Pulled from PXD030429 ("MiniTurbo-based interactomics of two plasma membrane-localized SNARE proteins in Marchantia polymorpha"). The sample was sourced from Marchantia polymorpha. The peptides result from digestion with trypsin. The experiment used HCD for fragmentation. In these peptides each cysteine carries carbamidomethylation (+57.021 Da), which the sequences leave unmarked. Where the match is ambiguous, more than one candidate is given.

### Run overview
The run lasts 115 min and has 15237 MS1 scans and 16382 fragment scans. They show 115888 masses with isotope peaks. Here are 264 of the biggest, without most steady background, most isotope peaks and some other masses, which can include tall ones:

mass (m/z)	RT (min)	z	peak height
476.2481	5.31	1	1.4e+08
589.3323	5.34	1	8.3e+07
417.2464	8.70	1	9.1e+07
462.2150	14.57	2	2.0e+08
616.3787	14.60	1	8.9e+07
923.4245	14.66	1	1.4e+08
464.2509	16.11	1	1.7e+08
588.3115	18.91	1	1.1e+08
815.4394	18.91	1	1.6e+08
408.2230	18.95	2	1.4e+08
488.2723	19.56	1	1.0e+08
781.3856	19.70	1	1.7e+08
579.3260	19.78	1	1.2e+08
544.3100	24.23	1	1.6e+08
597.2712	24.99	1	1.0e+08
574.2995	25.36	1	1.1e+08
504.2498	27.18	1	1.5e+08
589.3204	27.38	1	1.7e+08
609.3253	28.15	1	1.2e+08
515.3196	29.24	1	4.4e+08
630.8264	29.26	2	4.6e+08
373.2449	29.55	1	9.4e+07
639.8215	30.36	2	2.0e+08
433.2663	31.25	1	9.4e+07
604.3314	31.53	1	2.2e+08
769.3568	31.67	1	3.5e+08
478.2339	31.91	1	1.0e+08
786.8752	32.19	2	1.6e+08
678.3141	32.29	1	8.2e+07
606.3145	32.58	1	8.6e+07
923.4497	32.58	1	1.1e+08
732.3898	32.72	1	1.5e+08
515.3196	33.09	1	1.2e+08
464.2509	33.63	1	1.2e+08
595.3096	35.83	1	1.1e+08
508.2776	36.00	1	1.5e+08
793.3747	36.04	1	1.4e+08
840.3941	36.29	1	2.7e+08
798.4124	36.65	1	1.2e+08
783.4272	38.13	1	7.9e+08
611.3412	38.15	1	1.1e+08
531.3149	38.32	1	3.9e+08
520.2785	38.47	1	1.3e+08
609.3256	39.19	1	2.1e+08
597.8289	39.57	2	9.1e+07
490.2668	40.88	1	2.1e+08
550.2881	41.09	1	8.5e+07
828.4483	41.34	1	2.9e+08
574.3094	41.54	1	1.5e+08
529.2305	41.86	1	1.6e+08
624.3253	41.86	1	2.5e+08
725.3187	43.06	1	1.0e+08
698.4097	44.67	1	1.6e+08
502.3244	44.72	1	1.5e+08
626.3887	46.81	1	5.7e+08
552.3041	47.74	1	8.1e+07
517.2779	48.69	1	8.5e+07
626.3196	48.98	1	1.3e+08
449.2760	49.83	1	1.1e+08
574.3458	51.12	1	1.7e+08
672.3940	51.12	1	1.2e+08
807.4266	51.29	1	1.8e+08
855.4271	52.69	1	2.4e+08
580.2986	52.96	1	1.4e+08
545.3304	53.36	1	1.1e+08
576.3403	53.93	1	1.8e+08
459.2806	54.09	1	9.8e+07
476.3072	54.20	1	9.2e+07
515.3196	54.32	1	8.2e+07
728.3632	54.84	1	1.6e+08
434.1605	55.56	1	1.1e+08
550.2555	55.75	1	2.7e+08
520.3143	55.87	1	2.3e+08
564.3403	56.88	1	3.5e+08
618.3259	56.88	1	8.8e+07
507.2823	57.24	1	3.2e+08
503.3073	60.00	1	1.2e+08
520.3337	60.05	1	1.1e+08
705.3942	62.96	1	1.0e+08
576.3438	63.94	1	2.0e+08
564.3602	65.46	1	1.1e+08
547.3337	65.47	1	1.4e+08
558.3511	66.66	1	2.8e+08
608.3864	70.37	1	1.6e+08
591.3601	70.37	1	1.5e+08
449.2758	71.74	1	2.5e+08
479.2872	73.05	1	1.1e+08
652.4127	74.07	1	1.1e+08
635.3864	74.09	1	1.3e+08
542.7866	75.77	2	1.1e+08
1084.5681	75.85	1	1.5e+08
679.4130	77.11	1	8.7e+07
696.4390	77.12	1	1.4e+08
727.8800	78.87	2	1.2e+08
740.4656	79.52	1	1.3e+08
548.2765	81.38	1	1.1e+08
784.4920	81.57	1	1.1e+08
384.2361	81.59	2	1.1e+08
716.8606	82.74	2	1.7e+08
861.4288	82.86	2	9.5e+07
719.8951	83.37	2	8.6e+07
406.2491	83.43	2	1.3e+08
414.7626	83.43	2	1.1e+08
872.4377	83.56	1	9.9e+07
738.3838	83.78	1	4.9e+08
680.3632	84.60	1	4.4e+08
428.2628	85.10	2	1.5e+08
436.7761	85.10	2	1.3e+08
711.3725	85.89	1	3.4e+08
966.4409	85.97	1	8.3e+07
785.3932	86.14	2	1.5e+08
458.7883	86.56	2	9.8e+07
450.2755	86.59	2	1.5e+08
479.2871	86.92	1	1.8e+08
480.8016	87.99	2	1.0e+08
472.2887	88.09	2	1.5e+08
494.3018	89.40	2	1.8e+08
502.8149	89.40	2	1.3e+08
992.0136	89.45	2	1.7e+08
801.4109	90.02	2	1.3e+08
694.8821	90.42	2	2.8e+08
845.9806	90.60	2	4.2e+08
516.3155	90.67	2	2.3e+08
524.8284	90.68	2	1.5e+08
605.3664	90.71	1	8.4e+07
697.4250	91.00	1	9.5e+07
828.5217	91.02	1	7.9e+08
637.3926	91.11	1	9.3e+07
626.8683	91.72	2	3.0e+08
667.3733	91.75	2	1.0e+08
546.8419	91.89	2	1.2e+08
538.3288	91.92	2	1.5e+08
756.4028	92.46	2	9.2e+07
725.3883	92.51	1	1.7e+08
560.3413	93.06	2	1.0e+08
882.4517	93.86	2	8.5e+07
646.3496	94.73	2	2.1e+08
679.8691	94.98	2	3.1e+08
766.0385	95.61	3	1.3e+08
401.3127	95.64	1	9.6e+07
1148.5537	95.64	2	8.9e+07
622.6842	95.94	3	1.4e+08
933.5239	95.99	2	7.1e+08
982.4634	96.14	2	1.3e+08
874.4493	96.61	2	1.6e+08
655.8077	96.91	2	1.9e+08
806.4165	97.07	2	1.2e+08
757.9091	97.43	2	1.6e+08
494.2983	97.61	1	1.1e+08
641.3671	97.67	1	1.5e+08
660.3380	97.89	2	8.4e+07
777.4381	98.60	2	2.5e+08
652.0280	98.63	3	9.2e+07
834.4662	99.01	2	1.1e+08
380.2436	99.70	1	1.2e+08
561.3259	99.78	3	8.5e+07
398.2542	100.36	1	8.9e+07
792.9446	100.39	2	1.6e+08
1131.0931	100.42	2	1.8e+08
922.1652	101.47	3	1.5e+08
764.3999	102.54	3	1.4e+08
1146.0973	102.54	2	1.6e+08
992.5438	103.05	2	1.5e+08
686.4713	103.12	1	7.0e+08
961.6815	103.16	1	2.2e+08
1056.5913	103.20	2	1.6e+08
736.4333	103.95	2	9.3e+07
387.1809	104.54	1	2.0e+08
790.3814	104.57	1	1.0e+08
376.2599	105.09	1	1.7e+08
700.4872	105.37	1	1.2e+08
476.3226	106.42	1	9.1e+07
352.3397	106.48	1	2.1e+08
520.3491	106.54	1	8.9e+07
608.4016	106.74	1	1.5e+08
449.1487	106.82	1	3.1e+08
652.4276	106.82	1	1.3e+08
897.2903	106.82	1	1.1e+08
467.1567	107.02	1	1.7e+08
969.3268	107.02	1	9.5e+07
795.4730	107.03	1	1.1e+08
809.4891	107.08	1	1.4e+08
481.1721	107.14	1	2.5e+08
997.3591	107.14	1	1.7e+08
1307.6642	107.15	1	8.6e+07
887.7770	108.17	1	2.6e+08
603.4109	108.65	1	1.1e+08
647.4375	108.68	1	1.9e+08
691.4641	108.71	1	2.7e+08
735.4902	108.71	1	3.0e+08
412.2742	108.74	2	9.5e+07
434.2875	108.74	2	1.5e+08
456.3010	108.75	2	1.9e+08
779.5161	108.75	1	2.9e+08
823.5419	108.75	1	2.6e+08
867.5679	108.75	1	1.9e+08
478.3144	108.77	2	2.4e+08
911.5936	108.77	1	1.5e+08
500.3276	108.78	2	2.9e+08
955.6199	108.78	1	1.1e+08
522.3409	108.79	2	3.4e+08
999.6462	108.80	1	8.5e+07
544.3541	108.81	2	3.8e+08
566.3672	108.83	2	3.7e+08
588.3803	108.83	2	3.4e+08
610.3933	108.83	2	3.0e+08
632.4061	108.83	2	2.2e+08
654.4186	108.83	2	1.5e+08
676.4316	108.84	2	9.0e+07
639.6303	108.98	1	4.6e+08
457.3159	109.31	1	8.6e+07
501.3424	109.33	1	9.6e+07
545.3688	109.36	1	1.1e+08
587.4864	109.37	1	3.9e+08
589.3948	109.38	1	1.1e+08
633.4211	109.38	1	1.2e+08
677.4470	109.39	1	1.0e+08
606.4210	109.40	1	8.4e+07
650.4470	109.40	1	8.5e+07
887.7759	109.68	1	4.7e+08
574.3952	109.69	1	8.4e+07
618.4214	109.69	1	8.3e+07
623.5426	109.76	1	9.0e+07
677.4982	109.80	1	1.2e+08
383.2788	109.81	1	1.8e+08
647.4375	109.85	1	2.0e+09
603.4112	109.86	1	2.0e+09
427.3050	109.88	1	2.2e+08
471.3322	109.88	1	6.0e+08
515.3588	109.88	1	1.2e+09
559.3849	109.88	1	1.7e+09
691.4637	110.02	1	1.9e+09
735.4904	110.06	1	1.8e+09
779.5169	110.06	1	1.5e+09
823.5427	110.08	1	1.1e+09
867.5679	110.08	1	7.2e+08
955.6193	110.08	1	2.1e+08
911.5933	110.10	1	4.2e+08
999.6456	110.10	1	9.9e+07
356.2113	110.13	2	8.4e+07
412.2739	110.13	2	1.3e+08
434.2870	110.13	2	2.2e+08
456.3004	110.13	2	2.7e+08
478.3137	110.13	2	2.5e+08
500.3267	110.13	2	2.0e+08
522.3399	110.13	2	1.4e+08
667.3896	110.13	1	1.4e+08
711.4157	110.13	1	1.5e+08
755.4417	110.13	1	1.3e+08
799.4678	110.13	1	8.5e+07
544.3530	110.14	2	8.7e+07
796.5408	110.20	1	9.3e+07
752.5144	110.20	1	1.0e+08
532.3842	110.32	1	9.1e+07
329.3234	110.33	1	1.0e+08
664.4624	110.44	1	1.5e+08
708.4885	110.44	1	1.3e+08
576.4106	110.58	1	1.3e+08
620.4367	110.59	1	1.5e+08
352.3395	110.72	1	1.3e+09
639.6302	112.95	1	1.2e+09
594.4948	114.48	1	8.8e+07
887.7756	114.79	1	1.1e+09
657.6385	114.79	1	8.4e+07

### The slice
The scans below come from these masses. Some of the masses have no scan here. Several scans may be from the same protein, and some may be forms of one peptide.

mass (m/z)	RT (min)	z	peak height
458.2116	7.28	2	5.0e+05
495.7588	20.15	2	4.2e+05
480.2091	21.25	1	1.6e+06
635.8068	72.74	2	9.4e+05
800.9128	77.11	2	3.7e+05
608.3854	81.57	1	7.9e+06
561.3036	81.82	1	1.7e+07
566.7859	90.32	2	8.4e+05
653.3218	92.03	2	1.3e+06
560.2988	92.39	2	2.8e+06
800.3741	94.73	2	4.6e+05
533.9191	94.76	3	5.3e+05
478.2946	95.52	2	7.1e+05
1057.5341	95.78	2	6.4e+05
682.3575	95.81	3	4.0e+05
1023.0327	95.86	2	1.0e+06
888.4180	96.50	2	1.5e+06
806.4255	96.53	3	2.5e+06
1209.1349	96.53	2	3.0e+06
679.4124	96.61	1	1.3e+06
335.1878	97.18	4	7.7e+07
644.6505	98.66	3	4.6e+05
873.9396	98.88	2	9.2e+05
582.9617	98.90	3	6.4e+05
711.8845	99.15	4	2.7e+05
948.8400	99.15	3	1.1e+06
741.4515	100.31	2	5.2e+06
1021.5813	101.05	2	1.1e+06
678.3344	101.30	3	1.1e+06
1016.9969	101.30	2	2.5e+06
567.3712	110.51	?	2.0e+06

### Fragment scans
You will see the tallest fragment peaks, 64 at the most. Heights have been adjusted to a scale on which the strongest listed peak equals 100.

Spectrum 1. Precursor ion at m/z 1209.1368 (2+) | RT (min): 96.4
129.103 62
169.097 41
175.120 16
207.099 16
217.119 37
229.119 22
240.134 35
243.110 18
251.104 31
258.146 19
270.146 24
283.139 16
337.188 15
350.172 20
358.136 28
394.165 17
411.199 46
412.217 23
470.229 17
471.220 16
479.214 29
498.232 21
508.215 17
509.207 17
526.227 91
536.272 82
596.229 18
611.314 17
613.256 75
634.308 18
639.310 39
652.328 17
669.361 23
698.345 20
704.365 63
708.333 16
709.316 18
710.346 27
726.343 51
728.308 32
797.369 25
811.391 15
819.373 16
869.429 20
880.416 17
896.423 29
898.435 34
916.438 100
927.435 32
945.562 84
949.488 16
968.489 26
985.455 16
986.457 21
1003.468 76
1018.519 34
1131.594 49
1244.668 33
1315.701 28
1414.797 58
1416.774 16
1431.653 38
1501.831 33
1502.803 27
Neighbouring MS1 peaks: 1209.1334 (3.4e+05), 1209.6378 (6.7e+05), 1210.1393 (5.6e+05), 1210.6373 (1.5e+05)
Top hit: SYVEKPNSIILAVSPANQDIATS 0.99
Ion assignments:
m/z 916.438: y9
m/z 526.227: PANQD internal
m/z 1003.468: y10
m/z 704.365: b6
m/z 1414.797: b13
m/z 1131.594: b10
m/z 411.199: PANQ internal
m/z 639.310: PANQDI internal
m/z 240.134: AVS-H2O internal
m/z 1018.519: b9
m/z 898.435: y9-H2O
m/z 1501.831: b14
m/z 1244.668: b11
m/z 251.104: b2
m/z 479.214: b4
m/z 358.136: NQD internal
m/z 412.217: PNSI internal
m/z 986.457: y10-NH3
m/z 350.172: b3
m/z 258.146: AVS internal
m/z 634.308: y6
m/z 207.099: y2
m/z 471.220: NQDI internal
m/z 985.455: y10-H2O
m/z 283.139: PAN internal
m/z 819.373: y8

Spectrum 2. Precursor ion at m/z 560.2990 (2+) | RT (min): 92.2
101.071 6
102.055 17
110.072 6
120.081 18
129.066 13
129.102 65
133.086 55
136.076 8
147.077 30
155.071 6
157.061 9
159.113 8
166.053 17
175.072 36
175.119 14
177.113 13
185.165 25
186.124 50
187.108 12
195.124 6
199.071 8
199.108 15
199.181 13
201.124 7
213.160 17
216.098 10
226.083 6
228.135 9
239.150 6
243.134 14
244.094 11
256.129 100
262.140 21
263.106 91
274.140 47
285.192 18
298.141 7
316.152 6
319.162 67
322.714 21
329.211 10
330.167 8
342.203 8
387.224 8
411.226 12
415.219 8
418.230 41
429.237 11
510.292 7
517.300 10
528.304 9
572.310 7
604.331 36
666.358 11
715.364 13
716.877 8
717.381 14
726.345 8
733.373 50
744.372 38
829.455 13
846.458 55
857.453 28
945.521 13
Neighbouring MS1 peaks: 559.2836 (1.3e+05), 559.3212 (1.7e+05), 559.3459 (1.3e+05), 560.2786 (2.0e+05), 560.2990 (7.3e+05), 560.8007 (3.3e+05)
Top hit: SSVLESVVGKD 0.99
Ion assignments:
m/z 256.129: b3-H2O
m/z 319.162: y3
m/z 846.458: y8
m/z 186.124: GK internal
m/z 733.373: y7
m/z 274.140: b3
m/z 418.230: y4
m/z 604.331: y6
m/z 175.072: b2
m/z 147.077: a2
m/z 185.165: VL-CO internal
m/z 262.140: y2
m/z 285.192: VGK internal
m/z 102.055: imm E
m/z 213.160: VL internal
m/z 243.134: LE internal
m/z 945.521: y9
m/z 715.364: y7-H2O
m/z 187.108: SV internal
m/z 429.237: SVLE internal
m/z 517.300: y5
m/z 157.061: b2-H2O
m/z 387.224: b4
m/z 159.113: SV-CO internal
m/z 330.167: LES internal
m/z 415.219: y8-NH3++
m/z 342.203: VLE internal
m/z 298.141: ESV-H2O internal
m/z 316.152: ESV internal

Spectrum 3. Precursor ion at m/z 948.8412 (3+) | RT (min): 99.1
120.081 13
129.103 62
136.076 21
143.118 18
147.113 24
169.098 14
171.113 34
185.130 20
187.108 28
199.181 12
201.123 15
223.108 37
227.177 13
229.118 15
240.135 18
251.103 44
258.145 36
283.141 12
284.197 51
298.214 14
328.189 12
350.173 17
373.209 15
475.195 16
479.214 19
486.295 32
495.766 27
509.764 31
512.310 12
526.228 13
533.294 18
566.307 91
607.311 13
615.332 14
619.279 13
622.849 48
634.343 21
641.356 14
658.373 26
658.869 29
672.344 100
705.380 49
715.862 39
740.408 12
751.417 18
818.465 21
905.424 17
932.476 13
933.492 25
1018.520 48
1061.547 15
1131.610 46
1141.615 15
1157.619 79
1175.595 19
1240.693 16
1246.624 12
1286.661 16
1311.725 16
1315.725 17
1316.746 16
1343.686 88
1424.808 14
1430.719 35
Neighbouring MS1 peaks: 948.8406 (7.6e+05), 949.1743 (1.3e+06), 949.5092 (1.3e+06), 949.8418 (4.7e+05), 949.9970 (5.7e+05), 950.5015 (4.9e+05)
Compared with scan 1, the neutral mass is about 427.24 Da heavier. The peaks in common include that scan's b2, b3, b4, b9 and b10. Shifted by that mass: that scan's y2 to 634.343 (y6 here), y6 to 1061.547 (y10 here), y8 to 1246.624 (y12 here), y9 to 1343.686 (y13 here), y10 to 1430.719 (y14 here).
Top hit: SYVEKPNSIILAVSPANQDIATSDAIK 0.99
Ion assignments:
m/z 672.344: y13++
m/z 566.307: b10++
m/z 1343.686: y13
m/z 129.103: y1-H2O
m/z 284.197: LAV internal
m/z 705.380: y7
m/z 622.849: b11++
m/z 1018.520: b9
m/z 1131.610: b10
m/z 251.103: b2
m/z 715.862: y14++
m/z 223.108: a2
m/z 258.145: y5-H2O++
m/z 1430.719: y14
m/z 171.113: AV internal
m/z 509.764: b9++
m/z 658.869: b12++ iso1
m/z 187.108: VS internal
m/z 658.373: b12++
m/z 933.492: y9
m/z 147.113: y1
m/z 818.465: y8
m/z 634.343: y6
m/z 136.076: imm Y
m/z 185.130: LA internal
m/z 1175.595: y11
m/z 479.214: b4
m/z 751.417: b14++
m/z 143.118: AV-CO internal
m/z 533.294: y5
m/z 350.173: b3
m/z 1315.725: b12
m/z 1061.547: y10
m/z 373.209: IATS internal
m/z 201.123: SI internal
m/z 229.118: VE internal
m/z 169.098: PA internal
m/z 298.214: ILA internal
m/z 227.177: II internal
m/z 607.311: b5
m/z 526.228: PANQD internal
m/z 1246.624: y12
m/z 283.141: PAN internal
m/z 199.181: II-CO internal

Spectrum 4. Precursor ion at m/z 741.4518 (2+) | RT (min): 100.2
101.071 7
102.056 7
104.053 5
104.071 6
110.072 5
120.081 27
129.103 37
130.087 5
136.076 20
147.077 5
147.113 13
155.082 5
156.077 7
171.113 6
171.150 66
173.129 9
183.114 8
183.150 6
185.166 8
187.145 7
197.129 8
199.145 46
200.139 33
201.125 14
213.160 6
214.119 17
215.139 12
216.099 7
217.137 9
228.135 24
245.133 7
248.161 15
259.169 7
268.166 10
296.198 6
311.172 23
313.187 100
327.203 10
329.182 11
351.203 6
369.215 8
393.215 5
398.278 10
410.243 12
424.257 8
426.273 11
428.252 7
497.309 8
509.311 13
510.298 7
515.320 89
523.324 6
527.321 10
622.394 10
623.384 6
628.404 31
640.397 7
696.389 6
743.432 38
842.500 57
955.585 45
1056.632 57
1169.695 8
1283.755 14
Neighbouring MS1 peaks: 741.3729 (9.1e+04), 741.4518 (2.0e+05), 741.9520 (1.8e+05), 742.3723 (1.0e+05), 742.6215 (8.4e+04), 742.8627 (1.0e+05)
Top hit: VVNLTLVDLPGLTK 0.99
Ion assignments:
m/z 313.187: b3
m/z 515.320: y5
m/z 171.150: a2
m/z 842.500: y8
m/z 1056.632: y10
m/z 199.145: b2
m/z 955.585: y9
m/z 743.432: y7
m/z 129.103: y1-H2O
m/z 200.139: NL-CO internal
m/z 628.404: y6
m/z 228.135: NL internal
m/z 311.172: NLT-H2O internal
m/z 214.119: VN internal
m/z 248.161: y2
m/z 1283.755: y12
m/z 509.311: b5-H2O
m/z 147.113: y1
m/z 215.139: LT internal
m/z 426.273: b4
m/z 329.182: NLT internal
m/z 527.321: b5
m/z 622.394: b6-H2O
m/z 398.278: a4
m/z 268.166: LPG internal
m/z 327.203: VNL internal
m/z 369.215: PGLT internal
m/z 185.166: LV-CO internal
m/z 497.309: y5-H2O
m/z 197.129: LT-H2O internal
m/z 428.252: VNLT internal
m/z 187.145: LT-CO internal
m/z 510.298: b5-NH3
m/z 171.113: GL internal
m/z 623.384: b6-NH3
m/z 213.160: LV internal
m/z 155.082: PG internal
m/z 130.087: y1-NH3

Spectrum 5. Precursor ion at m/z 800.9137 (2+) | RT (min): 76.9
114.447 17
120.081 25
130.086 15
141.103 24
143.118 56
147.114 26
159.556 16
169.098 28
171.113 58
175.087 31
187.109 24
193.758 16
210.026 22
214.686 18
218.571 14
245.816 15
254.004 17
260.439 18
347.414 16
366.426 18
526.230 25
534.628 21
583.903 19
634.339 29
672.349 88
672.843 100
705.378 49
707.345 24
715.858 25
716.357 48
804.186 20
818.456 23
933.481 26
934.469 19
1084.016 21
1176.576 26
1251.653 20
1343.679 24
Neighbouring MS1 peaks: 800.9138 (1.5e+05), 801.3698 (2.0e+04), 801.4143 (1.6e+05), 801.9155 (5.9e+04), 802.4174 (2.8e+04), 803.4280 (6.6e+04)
Compared with scan 3, this peptide measures about 1243.69 Da lighter. Shared peaks include scan 3's y1, y6, y7, y8, y9, y13, y13++ and y14++.
Top hit: AVSPANQDIATSDAIK 0.90
Ion assignments:
m/z 672.349: y13++
m/z 171.113: b2
m/z 143.118: a2
m/z 705.378: y7
m/z 634.339: y6
m/z 169.098: PA internal
m/z 933.481: y9
m/z 147.114: y1
m/z 715.858: y14++
m/z 187.109: VS internal
m/z 707.345: y14-NH3++
m/z 1343.679: y13
m/z 141.103: PA-CO internal
m/z 818.456: y8
m/z 130.086: y1-NH3

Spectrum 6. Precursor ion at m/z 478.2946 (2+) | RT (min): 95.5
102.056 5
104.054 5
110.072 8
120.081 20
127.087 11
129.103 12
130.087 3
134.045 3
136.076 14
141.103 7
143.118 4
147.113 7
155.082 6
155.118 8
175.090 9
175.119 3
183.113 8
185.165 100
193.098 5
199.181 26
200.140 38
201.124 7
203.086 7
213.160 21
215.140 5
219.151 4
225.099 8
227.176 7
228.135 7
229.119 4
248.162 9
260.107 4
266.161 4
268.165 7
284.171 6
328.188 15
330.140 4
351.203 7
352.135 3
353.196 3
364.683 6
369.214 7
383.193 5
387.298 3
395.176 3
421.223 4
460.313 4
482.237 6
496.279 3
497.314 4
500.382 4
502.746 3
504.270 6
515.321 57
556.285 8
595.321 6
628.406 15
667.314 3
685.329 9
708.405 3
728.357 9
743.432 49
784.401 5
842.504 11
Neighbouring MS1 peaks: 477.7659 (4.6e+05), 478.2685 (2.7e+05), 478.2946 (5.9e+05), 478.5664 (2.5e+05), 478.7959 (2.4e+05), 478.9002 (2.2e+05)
Relative to scan 4, this peptide measures about 526.31 Da lighter. Recurring here: scan 4's y1, y2, y5, y6, y7 and y8.
Top hit: LVDLPGLTK 0.90 or LVDLPGITK 0.10
Ion assignments (top candidate):
m/z 185.165: a2
m/z 515.321: y5
m/z 743.432: y7
m/z 213.160: b2
m/z 328.188: b3
m/z 628.406: y6
m/z 129.103: y1-H2O
m/z 127.087: PG-CO internal
m/z 842.504: y8
m/z 248.162: y2
m/z 201.124: y4-NH3++
m/z 369.214: PGLT internal
m/z 147.113: y1
m/z 268.165: LPG internal
m/z 155.082: PG internal
m/z 383.193: DLPG internal
m/z 215.140: LT internal
m/z 497.314: y5-H2O
m/z 229.119: DL internal
m/z 130.087: y1-NH3

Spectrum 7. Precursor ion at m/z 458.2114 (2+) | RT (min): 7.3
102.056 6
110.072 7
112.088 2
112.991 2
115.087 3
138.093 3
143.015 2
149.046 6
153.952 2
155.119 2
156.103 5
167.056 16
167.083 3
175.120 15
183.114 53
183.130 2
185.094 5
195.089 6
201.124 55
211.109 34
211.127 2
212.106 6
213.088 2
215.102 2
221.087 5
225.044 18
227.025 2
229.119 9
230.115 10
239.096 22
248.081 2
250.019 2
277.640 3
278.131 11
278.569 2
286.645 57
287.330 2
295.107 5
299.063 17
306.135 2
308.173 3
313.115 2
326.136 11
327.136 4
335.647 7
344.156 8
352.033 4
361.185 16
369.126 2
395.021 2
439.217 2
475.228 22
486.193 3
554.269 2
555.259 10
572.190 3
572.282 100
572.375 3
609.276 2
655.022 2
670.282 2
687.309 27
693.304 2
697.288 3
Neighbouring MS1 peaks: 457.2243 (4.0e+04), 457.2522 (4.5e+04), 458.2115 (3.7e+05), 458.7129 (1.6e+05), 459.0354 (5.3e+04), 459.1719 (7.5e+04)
Top hit: EVDPNGER 0.99
Ion assignments:
m/z 572.282: y5
m/z 286.645: y5++
m/z 201.124: a2
m/z 211.109: b2-H2O
m/z 687.309: y6
m/z 475.228: y4
m/z 361.185: y3
m/z 175.120: y1
m/z 326.136: b3-H2O
m/z 278.131: y5-NH3++
m/z 555.259: y5-NH3
m/z 229.119: b2
m/z 344.156: y6++
m/z 335.647: y6-NH3++
m/z 212.106: PN internal
m/z 102.056: a1
m/z 185.094: DP-CO internal
m/z 277.640: y5-H2O++
m/z 213.088: DP internal
m/z 554.269: y5-H2O
m/z 670.282: y6-NH3
m/z 112.088: imm R-NH3
m/z 215.102: VD internal

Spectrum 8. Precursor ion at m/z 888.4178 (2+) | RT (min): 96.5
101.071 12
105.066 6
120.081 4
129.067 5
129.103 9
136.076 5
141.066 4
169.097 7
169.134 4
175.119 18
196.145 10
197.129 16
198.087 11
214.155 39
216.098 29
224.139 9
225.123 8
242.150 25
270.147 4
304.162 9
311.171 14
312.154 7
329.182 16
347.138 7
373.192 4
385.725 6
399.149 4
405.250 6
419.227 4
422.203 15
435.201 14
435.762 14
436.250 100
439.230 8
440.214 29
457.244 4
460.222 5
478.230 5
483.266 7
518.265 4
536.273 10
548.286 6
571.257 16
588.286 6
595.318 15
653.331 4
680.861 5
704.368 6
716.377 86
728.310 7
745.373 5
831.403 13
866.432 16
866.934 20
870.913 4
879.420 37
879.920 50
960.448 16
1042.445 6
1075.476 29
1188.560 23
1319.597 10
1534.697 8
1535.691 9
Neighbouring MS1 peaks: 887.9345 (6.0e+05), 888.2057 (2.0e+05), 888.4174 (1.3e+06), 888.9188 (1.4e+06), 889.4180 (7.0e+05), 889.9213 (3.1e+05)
Top hit: QLSQMLDEDPALMER 0.99
Ion assignments:
m/z 716.377: y6
m/z 879.920: precursor-H2O++ iso1
m/z 214.155: a2
m/z 879.420: precursor-H2O++
m/z 1075.476: y9
m/z 440.214: b4-NH3
m/z 216.098: SQ internal
m/z 242.150: b2
m/z 1188.560: y10
m/z 175.119: y1
m/z 960.448: y8
m/z 329.182: b3
m/z 571.257: b5-NH3
m/z 311.171: b3-H2O
m/z 435.201: y3
m/z 831.403: y7
m/z 101.071: a1
m/z 198.087: SQ-H2O internal
m/z 1319.597: y11
m/z 1535.691: y13 iso1
m/z 304.162: y2
m/z 224.139: b2-H2O
m/z 1534.697: y13
m/z 439.230: b4-H2O
m/z 225.123: b2-NH3
m/z 169.097: PA internal
m/z 312.154: b3-NH3
m/z 347.138: SQM internal
m/z 1042.445: b9-H2O
m/z 548.286: y4
m/z 588.286: b5
m/z 460.222: LSQM internal
m/z 457.244: b4
m/z 373.192: QML internal

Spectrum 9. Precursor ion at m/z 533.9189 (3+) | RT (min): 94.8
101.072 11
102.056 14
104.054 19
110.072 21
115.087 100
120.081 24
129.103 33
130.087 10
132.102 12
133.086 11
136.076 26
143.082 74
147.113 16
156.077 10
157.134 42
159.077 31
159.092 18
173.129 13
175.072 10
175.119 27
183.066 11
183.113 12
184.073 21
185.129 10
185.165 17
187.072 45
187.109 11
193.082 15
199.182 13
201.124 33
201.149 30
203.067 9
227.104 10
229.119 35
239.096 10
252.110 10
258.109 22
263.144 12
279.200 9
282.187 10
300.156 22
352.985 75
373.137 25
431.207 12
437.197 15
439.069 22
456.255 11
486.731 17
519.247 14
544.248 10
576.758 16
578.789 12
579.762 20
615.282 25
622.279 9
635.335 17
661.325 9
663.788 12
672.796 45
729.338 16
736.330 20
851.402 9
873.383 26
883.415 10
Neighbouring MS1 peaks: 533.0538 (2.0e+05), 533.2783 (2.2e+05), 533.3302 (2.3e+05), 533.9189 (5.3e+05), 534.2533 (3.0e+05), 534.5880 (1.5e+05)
Top hit: AAIDAADVHNKWDSS 0.99
Ion assignments:
m/z 115.087: a2
m/z 143.082: b2
m/z 672.796: y12++
m/z 873.383: y7
m/z 373.137: DAAD internal
m/z 615.282: y11++
m/z 258.109: DAA internal
m/z 300.156: AID internal
m/z 110.072: imm H
m/z 736.330: y6
m/z 579.762: y10++
m/z 159.092: imm W
m/z 486.731: y8++
m/z 729.338: y13++
m/z 193.082: y2
m/z 437.197: y7++
m/z 663.788: y12-H2O++
m/z 175.072: y2-H2O
m/z 544.248: y9++
m/z 622.279: y5

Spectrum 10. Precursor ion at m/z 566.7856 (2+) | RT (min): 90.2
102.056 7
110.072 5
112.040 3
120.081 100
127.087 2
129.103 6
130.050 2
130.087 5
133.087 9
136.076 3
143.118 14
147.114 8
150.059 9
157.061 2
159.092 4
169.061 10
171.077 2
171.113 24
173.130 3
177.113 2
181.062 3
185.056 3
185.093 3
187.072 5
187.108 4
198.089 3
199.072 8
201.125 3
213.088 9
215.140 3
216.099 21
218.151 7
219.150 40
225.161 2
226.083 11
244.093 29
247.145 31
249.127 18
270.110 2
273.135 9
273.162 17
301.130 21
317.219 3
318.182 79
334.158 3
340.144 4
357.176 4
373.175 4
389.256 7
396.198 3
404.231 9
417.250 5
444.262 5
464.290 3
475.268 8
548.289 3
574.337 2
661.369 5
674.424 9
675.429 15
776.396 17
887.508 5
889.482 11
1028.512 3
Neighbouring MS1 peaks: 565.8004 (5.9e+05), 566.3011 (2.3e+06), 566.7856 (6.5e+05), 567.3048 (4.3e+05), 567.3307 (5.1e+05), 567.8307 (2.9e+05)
Top hit: NEIDSVAWAK 0.99
Ion assignments:
m/z 244.093: b2
m/z 216.099: a2
m/z 776.396: y7
m/z 226.083: b2-H2O
m/z 889.482: y8
m/z 404.231: y3
m/z 147.114: y1
m/z 475.268: y4
m/z 102.056: imm E
m/z 218.151: y2
m/z 129.103: y1-H2O
m/z 661.369: y6
m/z 130.087: y1-NH3
m/z 357.176: b3
m/z 373.175: DSVA internal
m/z 159.092: imm W
m/z 201.125: y2-NH3
m/z 574.337: y5

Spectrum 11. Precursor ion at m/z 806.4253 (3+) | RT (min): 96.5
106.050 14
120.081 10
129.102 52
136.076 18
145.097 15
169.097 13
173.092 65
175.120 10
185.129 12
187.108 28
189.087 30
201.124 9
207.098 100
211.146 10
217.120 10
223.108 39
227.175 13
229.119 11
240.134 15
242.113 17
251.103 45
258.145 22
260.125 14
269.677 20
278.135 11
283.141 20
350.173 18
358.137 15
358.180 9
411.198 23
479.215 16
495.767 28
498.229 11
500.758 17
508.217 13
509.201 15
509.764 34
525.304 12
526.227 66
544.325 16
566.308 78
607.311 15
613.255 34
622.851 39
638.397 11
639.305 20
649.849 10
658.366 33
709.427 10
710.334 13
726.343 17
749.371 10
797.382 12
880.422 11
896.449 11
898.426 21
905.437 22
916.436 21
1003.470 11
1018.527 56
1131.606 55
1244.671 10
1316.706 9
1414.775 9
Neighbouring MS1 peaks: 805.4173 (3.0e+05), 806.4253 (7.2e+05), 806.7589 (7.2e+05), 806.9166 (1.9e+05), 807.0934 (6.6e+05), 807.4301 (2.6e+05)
Same neutral mass as scan 1, in a different charge state and at about the same time. The peaks in common include scan 1's b2, b3, b4, b9, b10, y2, y9 and y10.
Top hit: SYVEKPNSIILAVSPANQDIATS 0.99
Ion assignments:
m/z 207.098: y2
m/z 566.308: b10++
m/z 526.227: PANQD internal
m/z 173.092: AT internal
m/z 1018.527: b9
m/z 1131.606: b10
m/z 251.103: b2
m/z 622.851: b11++
m/z 223.108: a2
m/z 509.764: b9++
m/z 658.366: b12++
m/z 189.087: y2-H2O
m/z 187.108: VS internal
m/z 411.198: PANQ internal
m/z 905.437: b8
m/z 258.145: EK internal
m/z 898.426: y9-H2O
m/z 916.436: y9
m/z 283.141: PAN internal
m/z 136.076: imm Y
m/z 350.173: b3
m/z 500.758: b9-H2O++
m/z 479.215: b4
m/z 607.311: b5
m/z 145.097: AT-CO internal
m/z 240.134: EK-H2O internal
m/z 358.137: NQD internal
m/z 106.050: y1
m/z 260.125: y3-H2O
m/z 169.097: PA internal
m/z 227.175: II internal
m/z 185.129: LA internal
m/z 525.304: PNSII internal
m/z 278.135: y3
m/z 1003.470: y10
m/z 229.119: VE internal
m/z 649.849: b12-NH3++
m/z 201.124: SI internal

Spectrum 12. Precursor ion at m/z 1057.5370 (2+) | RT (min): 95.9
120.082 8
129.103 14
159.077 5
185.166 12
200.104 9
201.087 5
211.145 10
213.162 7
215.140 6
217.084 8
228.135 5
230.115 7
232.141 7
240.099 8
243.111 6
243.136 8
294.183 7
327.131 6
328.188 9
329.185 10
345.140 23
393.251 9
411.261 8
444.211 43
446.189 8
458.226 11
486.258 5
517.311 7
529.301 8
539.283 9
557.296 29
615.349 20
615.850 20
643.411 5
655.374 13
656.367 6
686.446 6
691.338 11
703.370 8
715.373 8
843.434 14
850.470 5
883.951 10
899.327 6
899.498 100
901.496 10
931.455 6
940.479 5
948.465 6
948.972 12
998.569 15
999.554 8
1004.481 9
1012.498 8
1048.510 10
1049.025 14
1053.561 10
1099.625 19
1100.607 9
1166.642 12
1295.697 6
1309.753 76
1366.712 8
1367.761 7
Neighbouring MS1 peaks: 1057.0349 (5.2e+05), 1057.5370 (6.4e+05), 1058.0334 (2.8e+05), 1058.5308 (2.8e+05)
Top hit: SKDDLRQPLLEASANQEQA at M+1 0.90
Ion assignments:
m/z 843.434: b7
m/z 948.972: b17++ iso1
m/z 1166.642: b10
m/z 883.951: b16++
m/z 1048.510: precursor-NH3++
m/z 1053.561: b9
m/z 715.373: b6
m/z 1366.712: b12
m/z 1012.498: b18++
m/z 446.189: b4
m/z 1295.697: b11
m/z 948.465: b17++
m/z 201.087: y2-NH3
m/z 940.479: b8

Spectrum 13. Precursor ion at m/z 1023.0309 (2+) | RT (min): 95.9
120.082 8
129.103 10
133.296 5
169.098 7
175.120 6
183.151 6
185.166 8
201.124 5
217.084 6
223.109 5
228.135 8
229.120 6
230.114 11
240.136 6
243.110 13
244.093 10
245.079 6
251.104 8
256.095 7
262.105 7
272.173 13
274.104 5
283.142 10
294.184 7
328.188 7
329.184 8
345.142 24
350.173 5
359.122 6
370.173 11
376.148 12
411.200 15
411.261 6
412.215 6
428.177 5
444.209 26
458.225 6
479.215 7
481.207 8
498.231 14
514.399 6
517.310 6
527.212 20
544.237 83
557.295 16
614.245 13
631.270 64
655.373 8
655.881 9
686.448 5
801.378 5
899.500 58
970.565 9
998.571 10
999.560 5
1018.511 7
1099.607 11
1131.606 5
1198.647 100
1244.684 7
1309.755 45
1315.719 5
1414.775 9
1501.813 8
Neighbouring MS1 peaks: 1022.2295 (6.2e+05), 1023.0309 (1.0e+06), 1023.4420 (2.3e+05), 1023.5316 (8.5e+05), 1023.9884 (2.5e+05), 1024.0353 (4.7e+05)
Relative to scan 11, the neutral mass is about 372.21 Da lighter. The peaks in common include that scan's b2, b3, b4, b9 and b10. Shifted by that mass: scan 11's y9 to 544.237 (y5 here), y10 to 631.270 (y6 here).
Top hit: SYVEKPNSIILAVSPANQD 0.99
Ion assignments:
m/z 544.237: y5
m/z 631.270: y6
m/z 527.212: y5-NH3
m/z 557.295: b10-H2O++
m/z 411.200: PANQ internal
m/z 614.245: y6-NH3
m/z 376.148: y3
m/z 370.173: SPAN internal
m/z 283.142: PAN internal
m/z 244.093: y2-H2O
m/z 1414.775: b13
m/z 251.104: b2
m/z 1501.813: b14
m/z 262.105: y2
m/z 479.215: b4
m/z 1244.684: b11
m/z 1018.511: b9
m/z 245.079: y2-NH3
m/z 359.122: y3-NH3
m/z 1131.606: b10
m/z 223.109: a2
m/z 350.173: b3
m/z 801.378: y8
m/z 1315.719: b12

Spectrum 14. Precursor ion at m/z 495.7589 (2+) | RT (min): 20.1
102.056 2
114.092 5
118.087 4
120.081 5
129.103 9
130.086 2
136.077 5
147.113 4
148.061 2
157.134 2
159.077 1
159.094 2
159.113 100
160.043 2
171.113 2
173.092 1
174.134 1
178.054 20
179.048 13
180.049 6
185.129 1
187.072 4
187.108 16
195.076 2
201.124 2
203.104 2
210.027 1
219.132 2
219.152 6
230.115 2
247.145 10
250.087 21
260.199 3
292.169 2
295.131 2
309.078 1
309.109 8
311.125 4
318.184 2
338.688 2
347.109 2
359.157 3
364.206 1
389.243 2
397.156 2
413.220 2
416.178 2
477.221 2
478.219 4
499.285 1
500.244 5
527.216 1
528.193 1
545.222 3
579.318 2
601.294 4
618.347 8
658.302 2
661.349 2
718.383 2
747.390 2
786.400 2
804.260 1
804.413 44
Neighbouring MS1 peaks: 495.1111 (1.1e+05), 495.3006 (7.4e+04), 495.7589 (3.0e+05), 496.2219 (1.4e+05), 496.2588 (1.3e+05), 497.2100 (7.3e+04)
Top hit: SVGETQELK 0.99
Ion assignments:
m/z 159.113: a2
m/z 804.413: y7
m/z 187.108: b2
m/z 129.103: y1-H2O
m/z 618.347: y5
m/z 187.072: GE internal
m/z 147.113: y1
m/z 260.199: y2
m/z 359.157: ETQ internal
m/z 230.115: TQ internal
m/z 130.086: y1-NH3
m/z 747.390: y6
m/z 786.400: y7-H2O
m/z 389.243: y3
m/z 416.178: GETQ internal
m/z 102.056: imm E
m/z 159.077: GE-CO internal
m/z 499.285: y4-H2O

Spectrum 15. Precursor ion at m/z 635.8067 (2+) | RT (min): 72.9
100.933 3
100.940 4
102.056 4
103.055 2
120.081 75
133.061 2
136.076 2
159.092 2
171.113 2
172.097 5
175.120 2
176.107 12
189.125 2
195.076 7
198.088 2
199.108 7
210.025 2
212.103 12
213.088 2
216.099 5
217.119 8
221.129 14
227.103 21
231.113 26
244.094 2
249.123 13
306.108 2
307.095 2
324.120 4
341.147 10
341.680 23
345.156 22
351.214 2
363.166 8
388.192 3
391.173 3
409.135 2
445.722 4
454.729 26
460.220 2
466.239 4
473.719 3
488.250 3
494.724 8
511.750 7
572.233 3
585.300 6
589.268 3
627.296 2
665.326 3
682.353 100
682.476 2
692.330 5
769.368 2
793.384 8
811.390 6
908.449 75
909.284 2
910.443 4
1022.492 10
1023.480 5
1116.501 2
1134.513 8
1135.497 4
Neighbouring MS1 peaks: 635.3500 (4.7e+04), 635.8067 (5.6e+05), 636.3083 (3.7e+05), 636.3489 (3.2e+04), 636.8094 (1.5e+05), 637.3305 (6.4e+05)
Top hit: FTNPEPPRDPT 0.99
Ion assignments:
m/z 682.353: y6
m/z 120.081: imm F
m/z 908.449: y8
m/z 454.729: y8++
m/z 231.113: b2-H2O
m/z 341.680: y6++
m/z 345.156: b3-H2O
m/z 227.103: PE internal
m/z 221.129: a2
m/z 249.123: b2
m/z 212.103: NP internal
m/z 1022.492: y9
m/z 341.147: NPE internal
m/z 363.166: b3
m/z 1134.513: b10-NH3
m/z 217.119: y2
m/z 793.384: y7-H2O
m/z 199.108: y2-H2O
m/z 511.750: y9++
m/z 811.390: y7
m/z 585.300: y5
m/z 216.099: TN internal
m/z 445.722: y8-H2O++
m/z 466.239: PPRD internal
m/z 102.056: y1-H2O
m/z 589.268: b5
m/z 572.233: b5-NH3
m/z 488.250: y4
m/z 665.326: y6-NH3
m/z 460.220: b4
m/z 213.088: DP internal
m/z 198.088: TN-H2O internal
m/z 351.214: PPR internal
m/z 627.296: precursor-NH3++

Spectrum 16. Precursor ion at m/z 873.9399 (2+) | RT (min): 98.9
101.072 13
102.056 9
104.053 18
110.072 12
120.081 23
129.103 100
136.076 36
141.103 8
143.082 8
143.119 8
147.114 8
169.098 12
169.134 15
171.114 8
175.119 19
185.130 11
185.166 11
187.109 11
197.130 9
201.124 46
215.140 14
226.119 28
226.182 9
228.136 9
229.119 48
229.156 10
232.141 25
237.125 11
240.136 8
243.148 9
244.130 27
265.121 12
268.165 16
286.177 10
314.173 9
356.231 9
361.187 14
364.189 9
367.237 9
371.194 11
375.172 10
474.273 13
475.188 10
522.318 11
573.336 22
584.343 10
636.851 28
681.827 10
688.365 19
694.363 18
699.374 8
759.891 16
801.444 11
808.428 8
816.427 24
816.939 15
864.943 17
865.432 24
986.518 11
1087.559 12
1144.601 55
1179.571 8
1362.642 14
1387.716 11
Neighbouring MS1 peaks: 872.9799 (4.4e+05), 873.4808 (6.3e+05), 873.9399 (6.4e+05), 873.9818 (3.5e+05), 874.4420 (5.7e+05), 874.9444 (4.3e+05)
Top hit: DLMDKGTNALDVLEGR 0.99
Ion assignments:
m/z 1144.601: y11
m/z 229.119: b2
m/z 201.124: a2
m/z 636.851: y12++
m/z 244.130: DK internal
m/z 232.141: y2
m/z 865.432: precursor-NH3++
m/z 816.427: y15++
m/z 573.336: y5
m/z 175.119: y1
m/z 688.365: y6
m/z 694.363: y13++
m/z 104.053: imm M
m/z 864.943: precursor-H2O++
m/z 759.891: y14++
m/z 361.187: y3
m/z 474.273: y4
m/z 1087.559: y10
m/z 801.444: y7
m/z 986.518: y9
m/z 185.130: AL internal
m/z 1387.716: y13
m/z 475.188: b4
m/z 375.172: MDK internal
m/z 102.056: imm E

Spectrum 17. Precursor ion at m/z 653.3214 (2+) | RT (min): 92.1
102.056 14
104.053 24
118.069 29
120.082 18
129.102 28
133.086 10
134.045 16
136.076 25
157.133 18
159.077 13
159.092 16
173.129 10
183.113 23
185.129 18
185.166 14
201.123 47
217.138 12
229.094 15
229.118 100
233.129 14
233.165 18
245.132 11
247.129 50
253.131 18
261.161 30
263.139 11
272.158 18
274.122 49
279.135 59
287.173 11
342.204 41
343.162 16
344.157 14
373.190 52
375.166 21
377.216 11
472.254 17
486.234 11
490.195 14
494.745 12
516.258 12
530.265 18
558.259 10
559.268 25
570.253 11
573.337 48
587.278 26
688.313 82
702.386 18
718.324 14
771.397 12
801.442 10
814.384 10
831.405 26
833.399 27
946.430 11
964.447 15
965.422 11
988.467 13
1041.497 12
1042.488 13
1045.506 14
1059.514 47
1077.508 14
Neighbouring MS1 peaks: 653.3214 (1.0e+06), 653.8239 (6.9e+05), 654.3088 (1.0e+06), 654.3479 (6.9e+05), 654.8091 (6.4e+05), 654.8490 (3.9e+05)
Top hit: LDLMDKGTNALD 0.99
Ion assignments:
m/z 229.118: b2
m/z 247.129: y2
m/z 201.123: a2
m/z 1059.514: b10
m/z 342.204: b3
m/z 833.399: y8
m/z 104.053: imm M
m/z 375.166: MDK internal
m/z 530.265: b10++
m/z 134.045: y1
m/z 964.447: y9
m/z 1077.508: y10
m/z 344.157: GTNA internal
m/z 1042.488: b10-NH3
m/z 988.467: b9
m/z 494.745: b9++
m/z 1041.497: b10-H2O
m/z 486.234: b9-NH3++
m/z 570.253: b5-H2O
m/z 946.430: y9-H2O
m/z 287.173: KGT internal

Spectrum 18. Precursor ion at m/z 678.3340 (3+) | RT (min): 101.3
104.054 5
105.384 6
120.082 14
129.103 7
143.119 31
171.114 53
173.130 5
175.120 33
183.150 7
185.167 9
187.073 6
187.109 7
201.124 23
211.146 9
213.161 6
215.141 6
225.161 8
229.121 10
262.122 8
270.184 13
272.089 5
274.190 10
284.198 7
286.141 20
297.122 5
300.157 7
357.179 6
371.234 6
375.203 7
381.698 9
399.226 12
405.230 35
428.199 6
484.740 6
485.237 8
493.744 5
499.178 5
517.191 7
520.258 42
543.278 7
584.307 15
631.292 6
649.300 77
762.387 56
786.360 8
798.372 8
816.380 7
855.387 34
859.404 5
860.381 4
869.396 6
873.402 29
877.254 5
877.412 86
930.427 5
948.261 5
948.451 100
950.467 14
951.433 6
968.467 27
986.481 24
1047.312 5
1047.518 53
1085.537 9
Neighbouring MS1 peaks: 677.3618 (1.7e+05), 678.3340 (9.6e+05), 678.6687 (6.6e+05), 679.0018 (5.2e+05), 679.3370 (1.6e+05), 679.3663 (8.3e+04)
Top hit: VAVEGQSDSIVADIEDMVR 0.99
Ion assignments:
m/z 948.451: y8
m/z 877.412: y7
m/z 649.300: y5
m/z 762.387: y6
m/z 1047.518: y9
m/z 171.114: b2
m/z 520.258: y4
m/z 405.230: y3
m/z 855.387: b9-H2O
m/z 175.120: y1
m/z 143.119: a2
m/z 873.402: b9
m/z 968.467: b10-H2O
m/z 986.481: b10
m/z 201.124: SI internal
m/z 286.141: VEG internal
m/z 584.307: b6
m/z 270.184: b3
m/z 399.226: b4
m/z 229.121: VE internal
m/z 274.190: y2
m/z 381.698: y6++
m/z 185.167: IV-CO internal
m/z 786.360: b8
m/z 300.157: AVE internal
m/z 284.198: IVA internal
m/z 213.161: IV internal
m/z 187.073: EG internal
m/z 631.292: y5-H2O
m/z 357.179: AVEG internal
m/z 859.404: y7-H2O
m/z 173.130: SI-CO internal
m/z 104.054: imm M
m/z 860.381: y7-NH3

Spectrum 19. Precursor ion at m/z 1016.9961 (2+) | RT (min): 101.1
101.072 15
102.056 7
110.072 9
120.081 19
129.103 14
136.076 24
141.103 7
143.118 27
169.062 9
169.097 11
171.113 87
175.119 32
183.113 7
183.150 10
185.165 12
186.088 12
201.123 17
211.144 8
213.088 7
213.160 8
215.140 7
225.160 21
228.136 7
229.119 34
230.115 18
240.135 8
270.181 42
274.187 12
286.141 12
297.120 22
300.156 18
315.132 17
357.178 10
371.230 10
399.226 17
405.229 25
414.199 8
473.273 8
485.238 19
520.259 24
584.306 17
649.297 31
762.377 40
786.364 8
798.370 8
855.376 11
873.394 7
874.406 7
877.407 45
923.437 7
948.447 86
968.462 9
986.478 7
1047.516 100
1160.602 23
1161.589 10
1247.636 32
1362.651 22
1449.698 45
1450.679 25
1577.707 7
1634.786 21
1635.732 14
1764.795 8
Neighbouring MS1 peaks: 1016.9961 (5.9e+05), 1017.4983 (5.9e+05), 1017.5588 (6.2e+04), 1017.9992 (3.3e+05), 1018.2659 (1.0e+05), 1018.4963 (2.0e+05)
The same neutral mass as scan 18, at another charge and at about the same time. Recurring here: scan 18's y2, y3, y4, y5, y6, y7, y8 and y9.
Top hit: VAVEGQSDSIVADIEDMVR 0.99
Ion assignments:
m/z 1047.516: y9
m/z 171.113: b2
m/z 948.447: y8
m/z 1449.698: y13
m/z 877.407: y7
m/z 270.181: b3
m/z 762.377: y6
m/z 229.119: VE internal
m/z 1247.636: y11
m/z 175.119: y1
m/z 649.297: y5
m/z 143.118: a2
m/z 405.229: y3
m/z 520.259: y4
m/z 1160.602: y10
m/z 297.120: EGQ-H2O internal
m/z 1362.651: y12
m/z 1634.786: y15
m/z 300.156: AVE internal
m/z 399.226: b4
m/z 584.306: b6
m/z 315.132: EGQ internal
m/z 201.123: SI internal
m/z 101.072: imm Q
m/z 286.141: VEG internal
m/z 274.187: y2
m/z 186.088: GQ internal
m/z 185.165: IV-CO internal
m/z 855.376: b9-H2O
m/z 357.178: AVEG internal
m/z 371.230: a4
m/z 968.462: b10-H2O
m/z 786.364: b8
m/z 414.199: VEGQ internal
m/z 213.160: IV internal
m/z 986.478: b10
m/z 102.056: imm E
m/z 873.394: b9
m/z 183.113: SI-H2O internal
m/z 923.437: y17-NH3++

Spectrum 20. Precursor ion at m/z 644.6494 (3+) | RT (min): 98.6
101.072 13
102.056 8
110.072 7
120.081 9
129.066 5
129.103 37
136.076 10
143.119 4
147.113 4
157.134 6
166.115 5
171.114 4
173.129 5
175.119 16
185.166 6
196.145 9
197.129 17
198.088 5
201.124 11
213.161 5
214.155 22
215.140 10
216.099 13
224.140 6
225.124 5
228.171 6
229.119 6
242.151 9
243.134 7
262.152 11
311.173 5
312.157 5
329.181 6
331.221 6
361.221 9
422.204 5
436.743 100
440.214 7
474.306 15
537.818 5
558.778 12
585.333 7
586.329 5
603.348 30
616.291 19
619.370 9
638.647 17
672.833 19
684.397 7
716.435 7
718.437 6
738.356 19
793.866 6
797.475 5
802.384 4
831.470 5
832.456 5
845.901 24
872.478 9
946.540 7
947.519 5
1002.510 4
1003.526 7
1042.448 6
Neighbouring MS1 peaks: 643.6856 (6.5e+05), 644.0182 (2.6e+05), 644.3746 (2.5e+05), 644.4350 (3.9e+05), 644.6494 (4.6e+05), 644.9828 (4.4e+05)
Compared with scan 8, the neutral mass is about 156.11 Da heavier. Recurring here: that scan's b2, b3 and y1. Shifted by that mass: that scan's y6 to 872.478 (y7 here).
Top hit: QLSQMLDEDPALMERR 0.99
Ion assignments:
m/z 436.743: y7++
m/z 845.901: y14++
m/z 214.155: a2
m/z 738.356: y12++
m/z 672.833: y11++
m/z 616.291: y10++
m/z 638.647: precursor-H2O+++
m/z 175.119: y1
m/z 216.099: SQ internal
m/z 101.072: a1
m/z 558.778: y9++
m/z 201.124: LS internal
m/z 872.478: y7
m/z 242.151: b2
m/z 102.056: imm E
m/z 440.214: b4-NH3
m/z 793.866: y13-NH3++
m/z 329.181: b3
m/z 331.221: y2
m/z 224.140: b2-H2O
m/z 229.119: LD internal
m/z 1042.448: b9-H2O
m/z 173.129: LS-CO internal
m/z 311.173: b3-H2O
m/z 312.157: b3-NH3
m/z 166.115: y2++
m/z 225.124: b2-NH3
m/z 198.088: SQ-H2O internal
m/z 802.384: y13++
Another precursor seems to contribute: VKDELVLEGNDIELVSR, charge 3, m/z 643.35; its peaks: b2 228.171, y2 262.152, y3 361.221, y4 474.306, y5 603.348, b6 684.397, y6 716.435, b7 797.475

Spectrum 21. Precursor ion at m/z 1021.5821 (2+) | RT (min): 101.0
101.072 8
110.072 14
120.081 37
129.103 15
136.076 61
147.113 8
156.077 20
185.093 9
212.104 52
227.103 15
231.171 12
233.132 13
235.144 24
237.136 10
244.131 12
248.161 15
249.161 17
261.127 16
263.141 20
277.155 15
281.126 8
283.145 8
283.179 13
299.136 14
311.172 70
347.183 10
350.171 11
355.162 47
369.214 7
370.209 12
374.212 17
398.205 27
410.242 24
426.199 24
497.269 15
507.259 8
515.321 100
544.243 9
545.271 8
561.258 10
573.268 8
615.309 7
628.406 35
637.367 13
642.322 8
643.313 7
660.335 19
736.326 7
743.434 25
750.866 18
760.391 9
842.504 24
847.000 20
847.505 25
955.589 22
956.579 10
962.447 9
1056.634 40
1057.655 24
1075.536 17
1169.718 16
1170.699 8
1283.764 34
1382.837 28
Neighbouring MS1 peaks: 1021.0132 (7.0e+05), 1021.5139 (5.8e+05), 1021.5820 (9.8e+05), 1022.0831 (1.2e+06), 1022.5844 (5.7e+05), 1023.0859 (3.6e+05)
Relative to scan 4, the neutral mass is about 560.26 Da heavier. Recurring here: that scan's y2, y5, y6, y7, y8, y9, y10 and y12.
Top hit: VYSPNVVNLTLVDLPGLTK 0.99
Ion assignments:
m/z 515.321: y5
m/z 311.172: PNV internal
m/z 136.076: imm Y
m/z 212.104: PN internal
m/z 1056.634: y10
m/z 628.406: y6
m/z 1283.764: y12
m/z 1382.837: y13
m/z 398.205: SPNV internal
m/z 743.434: y7
m/z 847.505: y16++ iso1
m/z 410.242: PNVV internal
m/z 235.144: a2
m/z 842.504: y8
m/z 955.589: y9
m/z 263.141: b2
m/z 847.000: y16++
m/z 660.335: b6
m/z 1169.718: y11
m/z 248.161: y2
m/z 129.103: y1-H2O
m/z 299.136: SPN internal
m/z 637.367: PNVVNL internal
m/z 350.171: b3
m/z 185.093: SP internal
m/z 544.243: b5-NH3
m/z 147.113: y1
m/z 281.126: SPN-H2O internal
m/z 642.322: b6-H2O
m/z 369.214: PGLT internal
m/z 643.313: b6-NH3

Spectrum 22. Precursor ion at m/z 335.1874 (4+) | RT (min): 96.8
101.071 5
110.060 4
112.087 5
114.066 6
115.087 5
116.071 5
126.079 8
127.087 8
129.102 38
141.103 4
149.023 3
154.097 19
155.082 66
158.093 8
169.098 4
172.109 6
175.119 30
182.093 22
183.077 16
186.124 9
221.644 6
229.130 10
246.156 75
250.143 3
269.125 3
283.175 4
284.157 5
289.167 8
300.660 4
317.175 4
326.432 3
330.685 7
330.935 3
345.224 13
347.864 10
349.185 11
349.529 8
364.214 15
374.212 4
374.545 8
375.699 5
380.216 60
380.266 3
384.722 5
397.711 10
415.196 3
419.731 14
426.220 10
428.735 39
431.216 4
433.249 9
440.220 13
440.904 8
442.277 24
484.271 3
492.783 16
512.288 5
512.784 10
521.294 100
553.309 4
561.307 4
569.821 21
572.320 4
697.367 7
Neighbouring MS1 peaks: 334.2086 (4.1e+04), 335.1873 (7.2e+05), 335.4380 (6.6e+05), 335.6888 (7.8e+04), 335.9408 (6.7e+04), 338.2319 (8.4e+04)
Top hit: unidentified

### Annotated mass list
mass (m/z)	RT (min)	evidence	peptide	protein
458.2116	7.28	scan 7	EVDPNGER	Dynamin-related protein 1E (A0AAF6B8B5)
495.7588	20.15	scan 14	SVGETQELK	Dynamin-related protein 1E (A0AAF6B8B5)
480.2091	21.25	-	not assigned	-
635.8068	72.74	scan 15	FTNPEPPRDPT	CNNM transmembrane domain-containing protein (A0A176W2T7)
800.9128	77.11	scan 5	AVSPANQDIATSDAIK	Dynamin-related protein 1E (A0AAF6B8B5)
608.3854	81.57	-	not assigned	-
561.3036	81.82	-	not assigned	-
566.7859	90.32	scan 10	NEIDSVAWAK	Dynamin-related protein 1E (A0AAF6B8B5)
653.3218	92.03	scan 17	LDLMDKGTNALD	Dynamin-related protein 1E (A0AAF6B8B5)
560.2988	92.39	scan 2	SSVLESVVGKD	Dynamin-related protein 1E (A0AAF6B8B5)
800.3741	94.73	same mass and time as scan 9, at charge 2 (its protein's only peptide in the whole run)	AAIDAADVHNKWDSS	Large ribosomal subunit protein eL14 domain-containing protein (A0A176WRL1) (rests on one peptide)
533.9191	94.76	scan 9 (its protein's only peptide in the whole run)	AAIDAADVHNKWDSS	Large ribosomal subunit protein eL14 domain-containing protein (A0A176WRL1) (rests on one peptide)
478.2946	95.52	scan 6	LVDLPGLTK	Dynamin-related protein 1E (A0AAF6B8B5)
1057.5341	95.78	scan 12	SKDDLRQPLLEASANQEQA at M+1	CNNM transmembrane domain-containing protein (A0A176W2T7)
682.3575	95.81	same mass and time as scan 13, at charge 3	SYVEKPNSIILAVSPANQD	Dynamin-related protein 1E (A0AAF6B8B5)
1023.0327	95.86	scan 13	SYVEKPNSIILAVSPANQD	Dynamin-related protein 1E (A0AAF6B8B5)
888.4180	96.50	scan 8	QLSQMLDEDPALMER	Dynamin-related protein 1E (A0AAF6B8B5)
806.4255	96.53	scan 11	SYVEKPNSIILAVSPANQDIATS	Dynamin-related protein 1E (A0AAF6B8B5)
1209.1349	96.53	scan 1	SYVEKPNSIILAVSPANQDIATS	Dynamin-related protein 1E (A0AAF6B8B5)
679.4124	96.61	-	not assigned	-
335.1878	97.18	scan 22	not assigned	-
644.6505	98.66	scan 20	QLSQMLDEDPALMERR	Dynamin-related protein 1E (A0AAF6B8B5)
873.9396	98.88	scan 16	DLMDKGTNALDVLEGR	Dynamin-related protein 1E (A0AAF6B8B5)
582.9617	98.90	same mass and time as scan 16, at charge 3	DLMDKGTNALDVLEGR	Dynamin-related protein 1E (A0AAF6B8B5)
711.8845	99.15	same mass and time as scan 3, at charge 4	SYVEKPNSIILAVSPANQDIATSDAIK	Dynamin-related protein 1E (A0AAF6B8B5)
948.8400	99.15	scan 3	SYVEKPNSIILAVSPANQDIATSDAIK	Dynamin-related protein 1E (A0AAF6B8B5)
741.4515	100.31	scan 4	VVNLTLVDLPGLTK	Dynamin-related protein 1E (A0AAF6B8B5)
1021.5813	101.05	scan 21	VYSPNVVNLTLVDLPGLTK	Dynamin-related protein 1E (A0AAF6B8B5)
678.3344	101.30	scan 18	VAVEGQSDSIVADIEDMVR	Dynamin-related protein 1E (A0AAF6B8B5)
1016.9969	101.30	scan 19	VAVEGQSDSIVADIEDMVR	Dynamin-related protein 1E (A0AAF6B8B5)
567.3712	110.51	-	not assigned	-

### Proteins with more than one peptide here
- Scans 1, 2, 3, 4, 5, 6, 7, 8, 10, 11, 13, 14, 16, 17, 18, 19, 20 and 21: 16 peptides of Dynamin-related protein 1E (Mp_4g10080, A0AAF6B8B5). These scans cover residues 48-58, 129-193, 197-204, 212-228, 439-447, 570-585 and 600-609 of its 646 residues.
- Scans 12 and 15: 2 peptides of CNNM transmembrane domain-containing protein (AXG93_1406s1080, A0A176W2T7). These scans cover residues 493-503 and 509-527 of its 527 residues.